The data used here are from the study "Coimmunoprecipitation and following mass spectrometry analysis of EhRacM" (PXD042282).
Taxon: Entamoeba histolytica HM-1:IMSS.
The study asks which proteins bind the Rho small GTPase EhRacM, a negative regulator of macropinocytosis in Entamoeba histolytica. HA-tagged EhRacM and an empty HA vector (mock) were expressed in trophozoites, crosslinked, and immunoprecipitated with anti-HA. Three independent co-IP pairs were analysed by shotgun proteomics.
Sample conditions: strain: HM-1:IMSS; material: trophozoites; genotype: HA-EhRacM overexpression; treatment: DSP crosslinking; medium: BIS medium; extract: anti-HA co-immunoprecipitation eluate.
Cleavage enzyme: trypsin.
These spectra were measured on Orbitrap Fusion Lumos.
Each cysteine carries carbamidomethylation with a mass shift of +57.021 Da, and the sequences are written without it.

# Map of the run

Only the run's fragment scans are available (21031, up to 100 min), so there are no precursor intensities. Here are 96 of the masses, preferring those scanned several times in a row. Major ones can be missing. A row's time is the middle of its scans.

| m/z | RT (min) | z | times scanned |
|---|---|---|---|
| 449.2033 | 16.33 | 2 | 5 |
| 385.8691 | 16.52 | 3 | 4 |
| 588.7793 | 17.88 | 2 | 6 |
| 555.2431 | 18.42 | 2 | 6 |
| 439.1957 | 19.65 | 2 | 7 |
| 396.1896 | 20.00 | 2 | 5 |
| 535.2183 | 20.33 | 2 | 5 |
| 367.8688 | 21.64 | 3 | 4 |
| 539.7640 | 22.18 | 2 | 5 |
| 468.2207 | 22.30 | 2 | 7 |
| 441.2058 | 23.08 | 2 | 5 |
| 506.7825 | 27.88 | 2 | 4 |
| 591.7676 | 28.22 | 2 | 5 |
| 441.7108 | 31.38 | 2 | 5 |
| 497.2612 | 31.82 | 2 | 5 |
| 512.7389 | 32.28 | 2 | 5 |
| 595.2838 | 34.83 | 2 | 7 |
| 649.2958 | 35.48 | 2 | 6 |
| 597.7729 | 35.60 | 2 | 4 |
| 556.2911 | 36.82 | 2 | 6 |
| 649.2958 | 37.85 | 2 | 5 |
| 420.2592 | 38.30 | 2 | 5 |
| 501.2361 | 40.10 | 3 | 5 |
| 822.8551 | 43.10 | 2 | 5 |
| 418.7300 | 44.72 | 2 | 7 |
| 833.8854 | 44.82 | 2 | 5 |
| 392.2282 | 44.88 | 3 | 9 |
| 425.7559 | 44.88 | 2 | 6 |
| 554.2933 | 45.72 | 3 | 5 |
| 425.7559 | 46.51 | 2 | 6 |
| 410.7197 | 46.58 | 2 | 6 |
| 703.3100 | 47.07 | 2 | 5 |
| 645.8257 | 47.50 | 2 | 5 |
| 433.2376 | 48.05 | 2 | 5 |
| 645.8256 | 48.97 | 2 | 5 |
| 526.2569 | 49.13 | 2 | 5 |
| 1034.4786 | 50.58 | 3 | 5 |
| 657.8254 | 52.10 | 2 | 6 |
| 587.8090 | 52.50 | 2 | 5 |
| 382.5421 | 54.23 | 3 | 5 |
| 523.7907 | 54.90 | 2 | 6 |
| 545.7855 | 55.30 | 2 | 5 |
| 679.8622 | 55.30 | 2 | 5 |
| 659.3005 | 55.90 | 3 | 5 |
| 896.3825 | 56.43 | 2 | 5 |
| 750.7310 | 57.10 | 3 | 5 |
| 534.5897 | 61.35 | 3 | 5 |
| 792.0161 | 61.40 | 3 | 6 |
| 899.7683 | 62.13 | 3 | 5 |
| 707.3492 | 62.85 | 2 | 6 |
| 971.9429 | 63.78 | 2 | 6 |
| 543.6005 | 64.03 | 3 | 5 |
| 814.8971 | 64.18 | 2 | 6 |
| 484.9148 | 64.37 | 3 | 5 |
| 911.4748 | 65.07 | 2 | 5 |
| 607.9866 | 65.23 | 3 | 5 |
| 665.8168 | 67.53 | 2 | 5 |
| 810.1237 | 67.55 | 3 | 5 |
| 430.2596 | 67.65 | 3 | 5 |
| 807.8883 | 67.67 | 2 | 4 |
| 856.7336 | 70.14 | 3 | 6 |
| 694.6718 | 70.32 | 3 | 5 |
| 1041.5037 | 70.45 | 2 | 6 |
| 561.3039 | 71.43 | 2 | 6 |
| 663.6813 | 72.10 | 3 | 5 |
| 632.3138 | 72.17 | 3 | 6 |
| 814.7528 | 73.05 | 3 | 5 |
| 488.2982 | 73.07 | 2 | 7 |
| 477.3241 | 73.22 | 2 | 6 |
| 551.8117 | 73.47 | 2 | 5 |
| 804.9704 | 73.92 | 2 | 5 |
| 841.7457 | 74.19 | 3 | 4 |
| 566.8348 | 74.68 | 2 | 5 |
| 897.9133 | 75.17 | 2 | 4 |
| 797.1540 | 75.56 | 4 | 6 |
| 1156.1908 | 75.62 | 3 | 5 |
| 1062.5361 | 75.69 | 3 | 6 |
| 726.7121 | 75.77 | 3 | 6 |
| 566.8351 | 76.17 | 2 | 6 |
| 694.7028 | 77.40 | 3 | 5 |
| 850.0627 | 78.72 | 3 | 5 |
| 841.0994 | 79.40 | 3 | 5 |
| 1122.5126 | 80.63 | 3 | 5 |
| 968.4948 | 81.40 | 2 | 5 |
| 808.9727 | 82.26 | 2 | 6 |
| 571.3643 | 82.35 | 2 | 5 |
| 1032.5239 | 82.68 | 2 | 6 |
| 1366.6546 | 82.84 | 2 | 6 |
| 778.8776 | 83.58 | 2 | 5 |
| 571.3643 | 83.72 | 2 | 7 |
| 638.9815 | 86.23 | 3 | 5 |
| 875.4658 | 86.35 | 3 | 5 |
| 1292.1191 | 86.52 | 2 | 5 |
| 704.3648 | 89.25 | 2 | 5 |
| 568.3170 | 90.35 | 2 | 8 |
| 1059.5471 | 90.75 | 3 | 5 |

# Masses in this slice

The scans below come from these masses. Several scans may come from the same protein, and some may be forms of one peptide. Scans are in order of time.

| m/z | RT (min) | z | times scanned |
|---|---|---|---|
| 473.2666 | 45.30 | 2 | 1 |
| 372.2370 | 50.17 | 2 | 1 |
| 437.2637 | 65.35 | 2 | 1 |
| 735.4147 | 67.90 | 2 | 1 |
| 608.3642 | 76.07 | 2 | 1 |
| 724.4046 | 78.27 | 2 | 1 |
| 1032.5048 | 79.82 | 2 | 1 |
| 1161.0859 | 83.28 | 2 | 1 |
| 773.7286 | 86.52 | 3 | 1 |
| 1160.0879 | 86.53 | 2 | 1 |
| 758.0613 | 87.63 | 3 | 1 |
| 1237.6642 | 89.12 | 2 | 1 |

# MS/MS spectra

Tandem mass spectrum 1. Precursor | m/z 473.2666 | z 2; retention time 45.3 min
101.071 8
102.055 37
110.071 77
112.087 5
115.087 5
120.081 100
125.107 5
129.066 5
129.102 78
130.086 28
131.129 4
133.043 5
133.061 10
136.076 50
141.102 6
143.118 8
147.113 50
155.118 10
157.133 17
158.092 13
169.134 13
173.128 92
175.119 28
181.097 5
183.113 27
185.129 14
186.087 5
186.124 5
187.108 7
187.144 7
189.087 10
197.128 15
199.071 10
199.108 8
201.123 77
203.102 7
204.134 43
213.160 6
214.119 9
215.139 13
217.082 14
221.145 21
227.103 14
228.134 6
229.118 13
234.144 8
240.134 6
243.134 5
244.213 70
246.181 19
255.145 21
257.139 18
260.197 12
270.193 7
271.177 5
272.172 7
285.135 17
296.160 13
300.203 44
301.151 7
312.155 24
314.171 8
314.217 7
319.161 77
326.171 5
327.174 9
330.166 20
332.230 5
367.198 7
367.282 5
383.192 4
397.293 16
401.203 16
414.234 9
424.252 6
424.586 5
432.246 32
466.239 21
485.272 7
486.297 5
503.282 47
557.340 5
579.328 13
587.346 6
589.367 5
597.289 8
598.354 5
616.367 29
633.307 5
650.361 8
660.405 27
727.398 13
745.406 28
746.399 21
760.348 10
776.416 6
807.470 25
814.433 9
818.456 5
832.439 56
Annotated peaks: y1 +K 147.113, y2 +L 260.197, y4 +NE 503.282, y5 +I 616.367, b2 +TD 217.082, b3 +L 330.166, y1-H2O 129.102, y1-NH3 130.086, y4-H2O 485.272, y5-H2O 598.354, b2-H2O 199.071, b3-H2O 312.155, a2 189.087, E immonium 102.055
Interpretation: TDLINELK, probability 0.35; else TDIINELK, probability 0.35; else none of these, probability 0.30

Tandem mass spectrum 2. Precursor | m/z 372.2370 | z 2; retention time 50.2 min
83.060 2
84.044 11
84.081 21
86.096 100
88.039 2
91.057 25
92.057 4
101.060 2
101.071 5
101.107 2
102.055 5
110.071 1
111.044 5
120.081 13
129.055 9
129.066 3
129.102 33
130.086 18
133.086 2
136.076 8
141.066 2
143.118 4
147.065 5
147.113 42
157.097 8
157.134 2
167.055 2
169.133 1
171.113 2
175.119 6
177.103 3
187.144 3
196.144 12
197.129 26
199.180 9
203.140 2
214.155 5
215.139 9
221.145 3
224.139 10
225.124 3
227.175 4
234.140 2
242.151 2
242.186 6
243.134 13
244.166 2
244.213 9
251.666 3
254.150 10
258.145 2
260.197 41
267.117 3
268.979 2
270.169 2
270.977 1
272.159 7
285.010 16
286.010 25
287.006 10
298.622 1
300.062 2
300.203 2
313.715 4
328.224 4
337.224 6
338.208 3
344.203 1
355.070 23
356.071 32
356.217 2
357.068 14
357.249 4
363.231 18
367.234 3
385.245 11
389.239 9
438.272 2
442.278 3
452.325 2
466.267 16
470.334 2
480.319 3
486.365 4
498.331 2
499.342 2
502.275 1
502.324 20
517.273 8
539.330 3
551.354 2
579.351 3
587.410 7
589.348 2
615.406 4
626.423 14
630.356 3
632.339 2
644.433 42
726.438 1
Annotated peaks: none
Interpretation: none found

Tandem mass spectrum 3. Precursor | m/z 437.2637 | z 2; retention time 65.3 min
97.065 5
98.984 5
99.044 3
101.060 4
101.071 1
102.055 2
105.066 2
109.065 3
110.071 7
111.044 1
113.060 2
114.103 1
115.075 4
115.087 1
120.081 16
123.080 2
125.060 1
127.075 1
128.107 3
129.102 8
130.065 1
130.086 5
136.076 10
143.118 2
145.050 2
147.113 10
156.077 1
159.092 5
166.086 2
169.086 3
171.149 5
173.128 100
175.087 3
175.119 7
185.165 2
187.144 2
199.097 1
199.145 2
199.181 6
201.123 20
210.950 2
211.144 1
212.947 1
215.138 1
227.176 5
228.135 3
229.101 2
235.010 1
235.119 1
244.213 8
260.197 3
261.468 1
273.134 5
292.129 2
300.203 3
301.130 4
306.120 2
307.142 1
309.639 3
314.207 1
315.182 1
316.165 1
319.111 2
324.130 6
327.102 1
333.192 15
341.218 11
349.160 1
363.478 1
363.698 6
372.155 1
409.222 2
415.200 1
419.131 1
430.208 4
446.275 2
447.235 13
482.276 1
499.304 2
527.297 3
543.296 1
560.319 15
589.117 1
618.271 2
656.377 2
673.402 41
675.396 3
Annotated peaks: y1 +K 147.113, y2 +W 333.192, y3 +N 447.235, y4 +L 560.319, y5 +L 673.402, b2 +SI 201.123, b3 +L 314.207, y1-H2O 129.102, y1-NH3 130.086, y2-H2O 315.182, y2-NH3 316.165, y3-NH3 430.208, y4-NH3 543.296, y5-NH3 656.377, a2 173.128, internal-IL-CO 199.181, internal-IL 227.176, internal-LN 228.135, internal-NW-CO 273.134, internal-NW 301.130, internal-LLN 341.218, internal-LLNW 527.297, W immonium 159.092
Interpretation: SILLNWK, probability 0.98

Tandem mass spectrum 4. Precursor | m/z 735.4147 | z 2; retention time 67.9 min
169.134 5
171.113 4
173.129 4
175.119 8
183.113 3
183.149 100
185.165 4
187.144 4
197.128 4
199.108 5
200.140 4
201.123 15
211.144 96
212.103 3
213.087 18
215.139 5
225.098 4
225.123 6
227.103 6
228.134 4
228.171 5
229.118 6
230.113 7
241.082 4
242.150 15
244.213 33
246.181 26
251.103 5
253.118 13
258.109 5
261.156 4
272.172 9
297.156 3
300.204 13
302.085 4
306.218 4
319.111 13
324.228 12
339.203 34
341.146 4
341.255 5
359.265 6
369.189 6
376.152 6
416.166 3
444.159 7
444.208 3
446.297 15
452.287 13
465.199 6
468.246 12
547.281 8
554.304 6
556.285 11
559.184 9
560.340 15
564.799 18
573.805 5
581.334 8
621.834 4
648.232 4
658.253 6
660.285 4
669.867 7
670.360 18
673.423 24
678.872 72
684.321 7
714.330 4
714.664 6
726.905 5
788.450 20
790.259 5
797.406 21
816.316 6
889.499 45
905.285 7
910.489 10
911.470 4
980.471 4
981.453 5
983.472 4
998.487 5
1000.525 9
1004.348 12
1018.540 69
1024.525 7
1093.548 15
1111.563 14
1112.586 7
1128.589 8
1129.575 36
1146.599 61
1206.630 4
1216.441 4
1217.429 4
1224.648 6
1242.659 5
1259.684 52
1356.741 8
Annotated peaks: y2 +VK 246.181, y3 +L 359.265, y4 +S 446.297, y5 +N 560.340, y6 +L 673.423, y7 +D 788.450, y8 +T 889.499, y9 +E 1018.540, y10 +Q 1146.599, y10++ 573.805, y11 +L 1259.684, y12 +P 1356.741, y12++ 678.872, b2 +LP 211.144, b3 +L 324.228, b4 +Q 452.287, b5 +E 581.334, b7 +TD 797.406, b8 +L 910.489, b9 +N 1024.525, b10 +S 1111.563, b11 +L 1224.648, y2-H2O 228.171, y3-H2O 341.255, y9-H2O 1000.525, y10-H2O 1128.589, y10-NH3 1129.575, y10-H2O++ 564.799, y11-NH3 1242.659, y11-NH3++ 621.834, y12-H2O++ 669.867, y12-NH3++ 670.360, b3-H2O 306.218, b10-H2O 1093.548, b11-H2O 1206.630, a2 183.149, precursor-NH3++ 726.905, internal-SL-CO 173.129, internal-SL-H2O 183.113, internal-LN-CO 200.140, internal-SL 201.123, internal-LN 228.134, internal-DL 229.118, internal-QE-CO 230.113, internal-LQ 242.150, internal-QE 258.109, internal-PLQ 339.203, internal-TDLN 444.208, internal-PLQE 468.246, internal-PLQETD 684.321
Interpretation: LPLQETDLNSLVK, probability 0.99

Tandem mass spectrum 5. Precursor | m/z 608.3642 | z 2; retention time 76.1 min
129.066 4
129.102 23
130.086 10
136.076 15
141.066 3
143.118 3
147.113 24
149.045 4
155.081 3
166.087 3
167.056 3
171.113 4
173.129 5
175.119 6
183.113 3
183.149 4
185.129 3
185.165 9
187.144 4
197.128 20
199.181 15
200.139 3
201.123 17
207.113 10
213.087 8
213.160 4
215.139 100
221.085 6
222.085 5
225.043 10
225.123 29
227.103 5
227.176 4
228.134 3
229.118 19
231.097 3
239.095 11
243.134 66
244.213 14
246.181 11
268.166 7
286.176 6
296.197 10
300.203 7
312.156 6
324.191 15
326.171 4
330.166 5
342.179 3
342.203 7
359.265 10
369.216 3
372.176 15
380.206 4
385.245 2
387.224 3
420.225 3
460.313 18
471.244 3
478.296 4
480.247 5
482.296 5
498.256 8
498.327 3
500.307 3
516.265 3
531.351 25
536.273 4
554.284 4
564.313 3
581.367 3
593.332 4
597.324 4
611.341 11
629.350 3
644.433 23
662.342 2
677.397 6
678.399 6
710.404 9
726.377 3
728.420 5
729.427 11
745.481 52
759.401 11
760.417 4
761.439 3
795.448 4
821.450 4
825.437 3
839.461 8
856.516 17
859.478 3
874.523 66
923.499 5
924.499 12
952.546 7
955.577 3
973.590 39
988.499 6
Annotated peaks: y1 +K 147.113, y2 +V 246.181, y3 +L 359.265, y4 +T 460.313, y5 +A 531.351, y6 +L 644.433, y7 +T 745.481, y8 +E 874.523, y9 +V 973.590, b2 +EL 243.134, b3 +V 342.203, b4 +E 471.244, y1-H2O 129.102, y1-NH3 130.086, y8-H2O 856.516, y9-H2O 955.577, y9-H2O++ 478.296, b2-H2O 225.123, b3-H2O 324.191, b5-H2O 554.284, a2 215.139, internal-LA 185.129, internal-LV-CO 185.165, internal-VE-CO 201.123, internal-ET-H2O 213.087, internal-LV 213.160, internal-VE 229.118, internal-ET 231.097, internal-TLA-H2O 268.166, internal-TLA 286.176, internal-VET-H2O 312.156, internal-VET 330.166, internal-ATLV 385.245, internal-TLAT 387.224
Interpretation: ELVETLATLVK, probability 0.99

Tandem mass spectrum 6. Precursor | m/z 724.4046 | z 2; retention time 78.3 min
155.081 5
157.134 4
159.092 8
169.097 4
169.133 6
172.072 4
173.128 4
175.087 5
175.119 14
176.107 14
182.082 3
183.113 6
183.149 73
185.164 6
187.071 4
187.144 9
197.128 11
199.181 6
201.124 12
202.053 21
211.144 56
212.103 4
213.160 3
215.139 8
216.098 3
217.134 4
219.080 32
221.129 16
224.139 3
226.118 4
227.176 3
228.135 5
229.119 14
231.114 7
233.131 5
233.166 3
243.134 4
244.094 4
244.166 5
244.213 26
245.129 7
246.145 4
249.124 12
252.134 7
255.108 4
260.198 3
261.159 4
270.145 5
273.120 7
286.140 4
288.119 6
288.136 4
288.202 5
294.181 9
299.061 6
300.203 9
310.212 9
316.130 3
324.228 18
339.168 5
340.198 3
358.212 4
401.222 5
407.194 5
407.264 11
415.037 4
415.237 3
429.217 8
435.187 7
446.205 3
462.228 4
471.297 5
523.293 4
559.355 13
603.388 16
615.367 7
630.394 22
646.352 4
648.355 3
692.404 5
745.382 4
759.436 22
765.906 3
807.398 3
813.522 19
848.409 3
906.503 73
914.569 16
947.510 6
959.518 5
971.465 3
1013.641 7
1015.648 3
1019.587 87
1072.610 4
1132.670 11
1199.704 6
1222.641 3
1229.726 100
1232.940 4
Annotated peaks: y1 +R 175.119, y2 +L 288.202, y5 +GTL 559.355, y6 +A 630.394, y7 +E 759.436, y8 +F 906.503, y9 +I 1019.587, y10 +I 1132.670, y11 +P 1229.726, y11++ 615.367, b2 +AM[Oxidation] 219.080, b3 +P 316.130, b4 +I 429.217, b2-CH4SO 155.081, b3-CH4SO 252.134, a3 288.136, a4 401.222, precursor-CH4SO++ 692.404, internal-PII 324.228, internal-PIIF 471.297
Interpretation: AM[Oxidation]PIIFEAGTLLR, probability 0.99
Another precursor seems to contribute: FTGEVTPLPVIFK (2+), giving b2 249.124, y2 294.181, y3 407.264, b4 435.187, y5 603.388, y7 813.522, y8 914.569, y9 1013.641, y11 1199.704

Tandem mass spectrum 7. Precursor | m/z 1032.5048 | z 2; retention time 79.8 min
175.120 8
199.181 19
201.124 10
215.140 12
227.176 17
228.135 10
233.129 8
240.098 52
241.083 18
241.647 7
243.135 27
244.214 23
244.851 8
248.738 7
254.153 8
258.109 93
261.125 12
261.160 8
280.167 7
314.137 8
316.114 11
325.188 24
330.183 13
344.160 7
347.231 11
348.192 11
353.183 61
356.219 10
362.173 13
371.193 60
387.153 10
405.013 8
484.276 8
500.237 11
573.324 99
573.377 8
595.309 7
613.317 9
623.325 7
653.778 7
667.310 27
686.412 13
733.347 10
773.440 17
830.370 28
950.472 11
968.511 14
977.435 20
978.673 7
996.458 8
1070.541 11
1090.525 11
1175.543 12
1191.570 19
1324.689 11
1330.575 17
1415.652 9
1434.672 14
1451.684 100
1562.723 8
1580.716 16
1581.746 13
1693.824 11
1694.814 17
Annotated peaks: y5 667.310, y6 +Y 830.370, y7 +F 977.435, y8 +L 1090.525, y9 +T 1191.570, y11 +PY 1451.684, y12 +E 1580.716, y13 +L 1693.824, b2 +EQ 258.109, b3 +I 371.193, b4 +L 484.276, b5 +E 613.317, y11-NH3 1434.672, y12-H2O 1562.723, b2-H2O 240.098, b2-NH3 241.083, b3-H2O 353.183, b5-H2O 595.309, b9-NH3 1070.541, internal-IL-CO 199.181, internal-TL 215.140, internal-IL 227.176, internal-PY-CO 233.129, internal-LE 243.135, internal-PY 261.125, internal-LF 261.160, internal-PYT-H2O 344.160, internal-ILE 356.219, internal-PYT 362.173, y13 isotope 1694.814
Interpretation: EQILEPYTLFYNNYEK, probability 0.99

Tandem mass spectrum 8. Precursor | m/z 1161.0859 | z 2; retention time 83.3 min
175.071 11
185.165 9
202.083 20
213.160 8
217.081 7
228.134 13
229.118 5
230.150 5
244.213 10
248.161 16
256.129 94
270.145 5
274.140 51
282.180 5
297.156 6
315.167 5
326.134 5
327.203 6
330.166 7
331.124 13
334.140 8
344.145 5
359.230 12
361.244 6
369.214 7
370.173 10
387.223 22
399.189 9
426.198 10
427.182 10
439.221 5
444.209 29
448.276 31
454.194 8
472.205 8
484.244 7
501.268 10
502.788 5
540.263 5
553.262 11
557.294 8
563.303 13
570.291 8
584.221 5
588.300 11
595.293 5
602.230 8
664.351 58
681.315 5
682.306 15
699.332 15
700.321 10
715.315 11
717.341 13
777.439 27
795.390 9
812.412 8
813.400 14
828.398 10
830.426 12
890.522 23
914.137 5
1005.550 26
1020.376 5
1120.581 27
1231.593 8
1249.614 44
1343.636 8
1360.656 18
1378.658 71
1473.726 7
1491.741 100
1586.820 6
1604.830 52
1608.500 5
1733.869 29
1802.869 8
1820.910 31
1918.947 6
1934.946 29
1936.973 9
Annotated peaks: y2 +TK 248.161, y3 +L 361.244, y4 +S 448.276, y5 +D 563.303, y6 +T 664.351, y7 +I 777.439, y8 +L 890.522, y9 +D 1005.550, y10 +D 1120.581, y11 +E 1249.614, y12 +E 1378.658, y13 +L 1491.741, y14 +I 1604.830, y15 +E 1733.869, y16 +S 1820.910, y17 +N 1934.946, b2 +SS 175.071, b3 +V 274.140, b4 +I 387.223, b5 +N 501.268, b6 +S 588.300, b7 +E 717.341, b8 +I 830.426, y2-H2O 230.150, y12-H2O 1360.656, y12-NH3++ 681.315, y13-H2O 1473.726, y14-H2O 1586.820, b3-H2O 256.129, b4-H2O 369.214, b5-NH3 484.244, b6-H2O 570.291, b7-H2O 699.332, b7-NH3 700.321, b8-H2O 812.412, b8-NH3 813.400, a4 359.230, internal-VI-CO 185.165, internal-NS 202.083, internal-VI 213.160, internal-SE 217.081, internal-IN 228.134, internal-DL 229.118, internal-INS-H2O 297.156, internal-INS 315.167, internal-VIN 327.203, internal-SEI 330.166, internal-NSE 331.124, internal-DDL 344.145, internal-INSE 444.209
Interpretation: SSVINSEILEEDDLITDSLTK, probability 0.99

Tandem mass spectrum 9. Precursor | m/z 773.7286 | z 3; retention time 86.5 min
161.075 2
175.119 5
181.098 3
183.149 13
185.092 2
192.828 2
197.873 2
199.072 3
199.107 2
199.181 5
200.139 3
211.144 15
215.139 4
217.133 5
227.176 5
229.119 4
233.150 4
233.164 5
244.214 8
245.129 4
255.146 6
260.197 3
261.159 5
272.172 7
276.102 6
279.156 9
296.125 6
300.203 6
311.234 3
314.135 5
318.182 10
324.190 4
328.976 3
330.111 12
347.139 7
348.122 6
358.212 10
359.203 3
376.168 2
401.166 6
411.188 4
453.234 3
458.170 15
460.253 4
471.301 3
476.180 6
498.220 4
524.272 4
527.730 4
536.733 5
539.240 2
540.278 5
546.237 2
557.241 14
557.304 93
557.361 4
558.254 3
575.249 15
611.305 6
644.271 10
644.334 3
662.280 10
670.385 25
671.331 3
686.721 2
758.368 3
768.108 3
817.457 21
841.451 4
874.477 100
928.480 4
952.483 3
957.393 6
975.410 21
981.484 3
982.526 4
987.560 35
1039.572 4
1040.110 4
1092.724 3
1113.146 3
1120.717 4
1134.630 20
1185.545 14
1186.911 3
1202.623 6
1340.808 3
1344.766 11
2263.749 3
Annotated peaks: y1 +R 175.119, y2 +P 272.172, y3 +S 359.203, y4 +T 460.253, y5 +P 557.304, y5++ 279.156, y6 +L 670.385, y7 +F 817.457, y8 +G 874.477, y9 +L 987.560, y10 +F 1134.630, y12 +PL 1344.766, b3 +EAM[Oxidation] 348.122, b4 +Q 476.180, b5 +V 575.249, b6 +S 662.280, b9 +PSE 975.410, b11 +PL 1185.545, y2-NH3 255.146, y5-NH3 540.278, b3-H2O 330.111, b4-H2O 458.170, b5-H2O 557.241, b6-H2O 644.271, b9-H2O 957.393, internal-PT-H2O 181.098, internal-PL-CO 183.149, internal-SP 185.092, internal-PT 199.107, internal-PL 211.144, internal-LF-CO 233.164, internal-LF 261.159, internal-M[Oxidation]Q 276.102, internal-PSE-H2O 296.125, internal-PSE 314.135, internal-FLG 318.182, internal-AM[Oxidation]Q 347.139, internal-PLF 358.212, internal-SPSE 401.166, internal-PSEP 411.188, internal-PSEPL 524.272
Interpretation: EAM[Oxidation]QVSPSEPLFLGFLPTSPR, probability 0.99

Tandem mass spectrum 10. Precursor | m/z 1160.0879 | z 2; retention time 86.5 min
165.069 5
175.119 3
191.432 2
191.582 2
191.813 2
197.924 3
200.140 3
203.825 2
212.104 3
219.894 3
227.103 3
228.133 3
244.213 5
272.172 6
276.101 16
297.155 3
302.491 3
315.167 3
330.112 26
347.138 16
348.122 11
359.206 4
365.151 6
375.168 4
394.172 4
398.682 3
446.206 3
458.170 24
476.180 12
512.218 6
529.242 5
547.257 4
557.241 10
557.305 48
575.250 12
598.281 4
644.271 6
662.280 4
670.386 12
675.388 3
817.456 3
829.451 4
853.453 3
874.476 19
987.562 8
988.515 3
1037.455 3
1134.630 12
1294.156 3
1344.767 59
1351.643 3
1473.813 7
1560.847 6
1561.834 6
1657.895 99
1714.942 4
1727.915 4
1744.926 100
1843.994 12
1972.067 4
The same neutral mass as scan 9, in a different charge state and at about the same time. The peaks in common include that scan's y3, y5, y6, y7, y8, y9, y10 and y12.
Annotated peaks: y1 +R 175.119, y2 +P 272.172, y3 +S 359.206, y5 +PT 557.305, y6 +L 670.386, y7 +F 817.456, y8 +G 874.476, y9 +L 987.562, y10 +F 1134.630, y12 +PL 1344.767, y13 +E 1473.813, y14 +S 1560.847, y15 +P 1657.895, y15++ 829.451, y16 +S 1744.926, y17 +V 1843.994, y18 +Q 1972.067, b3 +EAM[Oxidation] 348.122, b4 +Q 476.180, b5 +V 575.250, b6 +S 662.280, y16-NH3 1727.915, b3-H2O 330.112, b4-H2O 458.170, b5-H2O 557.241, b6-CH4SO 598.281, b6-H2O 644.271, a5 547.257, internal-QV-CO 200.140, internal-EP 227.103, internal-QV 228.133, internal-M[Oxidation]Q 276.101, internal-QVS-H2O 297.155, internal-QVS 315.167, internal-AM[Oxidation]Q 347.138, internal-M[Oxidation]QV 375.168, internal-AM[Oxidation]QV 446.206, internal-PLFLGF 675.388
Interpretation: EAM[Oxidation]QVSPSEPLFLGFLPTSPR, probability 0.99

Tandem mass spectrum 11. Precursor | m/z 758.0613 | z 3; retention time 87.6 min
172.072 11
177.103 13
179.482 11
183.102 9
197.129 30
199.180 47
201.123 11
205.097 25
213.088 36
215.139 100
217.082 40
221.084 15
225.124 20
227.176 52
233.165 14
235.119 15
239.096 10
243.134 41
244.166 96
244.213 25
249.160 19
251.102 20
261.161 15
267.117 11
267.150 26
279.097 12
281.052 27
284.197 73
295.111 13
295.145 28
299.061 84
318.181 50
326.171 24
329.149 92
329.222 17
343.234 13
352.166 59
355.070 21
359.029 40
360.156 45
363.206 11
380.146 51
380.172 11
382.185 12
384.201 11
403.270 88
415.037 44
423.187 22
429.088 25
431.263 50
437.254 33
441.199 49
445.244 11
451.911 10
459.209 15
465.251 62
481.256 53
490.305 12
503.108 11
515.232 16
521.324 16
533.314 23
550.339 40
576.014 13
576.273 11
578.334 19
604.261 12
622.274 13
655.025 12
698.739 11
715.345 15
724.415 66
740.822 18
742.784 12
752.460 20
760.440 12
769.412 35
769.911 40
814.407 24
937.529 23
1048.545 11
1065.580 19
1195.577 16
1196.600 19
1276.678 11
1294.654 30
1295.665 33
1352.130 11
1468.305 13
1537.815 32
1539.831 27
Annotated peaks: y2 +PK 244.166, y3 +V 343.234, y4 +F 490.305, y6 +PH 724.415, y8 +NV 937.529, y9 +Q 1065.580, y13 1537.815, y13++ 769.412, b2 +EL 243.134, b4 +TD 459.209, b5 +Y 622.274, b2-H2O 225.124, b3-H2O 326.171, b4-H2O 441.199, b5-H2O 604.261, b7-H2O 814.407, a2 215.139, internal-PDF 360.156, internal-TDY 380.146, internal-PHF 382.185, internal-HFV 384.201, internal-VPHF 481.256, internal-PDFLQN 715.345, y13++ isotope 769.911
Interpretation: ELTDYIPDFLQNVPHFVPK, probability 0.99

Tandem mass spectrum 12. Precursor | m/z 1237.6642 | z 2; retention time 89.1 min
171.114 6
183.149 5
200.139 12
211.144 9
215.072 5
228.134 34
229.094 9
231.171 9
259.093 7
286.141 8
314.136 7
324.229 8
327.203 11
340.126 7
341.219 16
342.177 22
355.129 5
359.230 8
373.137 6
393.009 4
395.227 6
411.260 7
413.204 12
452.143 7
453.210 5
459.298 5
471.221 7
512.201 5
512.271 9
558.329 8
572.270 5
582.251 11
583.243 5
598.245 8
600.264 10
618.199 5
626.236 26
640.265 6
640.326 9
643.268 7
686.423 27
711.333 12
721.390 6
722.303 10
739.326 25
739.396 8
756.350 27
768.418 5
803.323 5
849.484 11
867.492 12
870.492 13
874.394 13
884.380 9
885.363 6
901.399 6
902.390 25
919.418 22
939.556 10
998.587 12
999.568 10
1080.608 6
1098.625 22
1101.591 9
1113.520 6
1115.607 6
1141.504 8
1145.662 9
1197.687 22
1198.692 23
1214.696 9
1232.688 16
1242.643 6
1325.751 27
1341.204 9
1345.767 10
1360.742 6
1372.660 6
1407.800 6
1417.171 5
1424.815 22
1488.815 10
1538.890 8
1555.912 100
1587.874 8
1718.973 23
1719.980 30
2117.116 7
Annotated peaks: y2 +VL 231.171, y3 +Q 359.230, y8 870.492, y9 +K 998.587, y10 +F 1145.662, y11 +S 1232.688, y12 +L 1345.767, y14 +PL 1555.912, y15 +Y 1718.973, b3 +GVE 286.141, b6 +ENN 643.268, b7 +L 756.350, b8 +Y 919.418, b11 +PLL 1242.643, y3-H2O 341.219, y14-NH3 1538.890, b5-NH3 512.201, b6-NH3 626.236, b7-NH3 739.326, b8-H2O 901.399, b8-NH3 902.390, internal-PDT 314.136, internal-PLL 324.229, internal-VVQ 327.203, internal-NNL 342.177, internal-EEN 373.137, internal-PLLS 411.260, internal-PDTV 413.204, internal-ENNL 471.221, internal-PDTVV 512.271, internal-PLLSF 558.329, internal-PDTVVQ 640.326, internal-PLLSFK 686.423, y15 isotope 1719.980
Interpretation: GVEENNLYPLLSFKPDTVVQVL, probability 0.99

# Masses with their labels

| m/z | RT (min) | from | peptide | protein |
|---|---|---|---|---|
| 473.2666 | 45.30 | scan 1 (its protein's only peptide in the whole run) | TDLINELK (only a guess) | EGF-like domain-containing protein (C4MB49), if the peptide is right (rests on one peptide) |
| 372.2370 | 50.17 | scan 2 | unknown | - |
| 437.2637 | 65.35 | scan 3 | SILLNWK | Palmitoyltransferase (C4M092) |
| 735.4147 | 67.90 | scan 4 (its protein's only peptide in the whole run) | LPLQETDLNSLVK | Uncharacterized protein (B1N4L3) (rests on one peptide) |
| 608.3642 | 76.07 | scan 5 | ELVETLATLVK | Palmitoyltransferase (C4M092) |
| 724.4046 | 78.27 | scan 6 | AM[Oxidation]PIIFEAGTLLR | Exocyst subunit Exo70 family protein (C4LW49) |
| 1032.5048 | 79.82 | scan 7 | EQILEPYTLFYNNYEK | Exocyst subunit Exo70 family protein (C4LW49) |
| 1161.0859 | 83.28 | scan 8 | SSVINSEILEEDDLITDSLTK | Exocyst subunit Exo70 family protein (C4LW49) |
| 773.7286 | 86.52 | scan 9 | EAM[Oxidation]QVSPSEPLFLGFLPTSPR | Palmitoyltransferase (C4M092) |
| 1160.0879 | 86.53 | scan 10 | EAM[Oxidation]QVSPSEPLFLGFLPTSPR | Palmitoyltransferase (C4M092) |
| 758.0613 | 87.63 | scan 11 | ELTDYIPDFLQNVPHFVPK | Exocyst subunit Exo70 family protein (C4LW49) |
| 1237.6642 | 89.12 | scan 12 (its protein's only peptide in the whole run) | GVEENNLYPLLSFKPDTVVQVL | B30.2/SPRY domain-containing protein (C4M688) (rests on one peptide) |

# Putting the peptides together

- Scans 3, 5, 9 and 10: 3 peptides of Palmitoyltransferase (EHI_004980, C4M092). These scans cover residues 219-229 and 241-268 of its 275 residues.
- Scans 6, 7, 8 and 11: 4 peptides of Exocyst subunit Exo70 family protein (EHI_142040, C4LW49). These scans cover residues 26-46, 213-225, 641-656 and 694-712 of its 765 residues.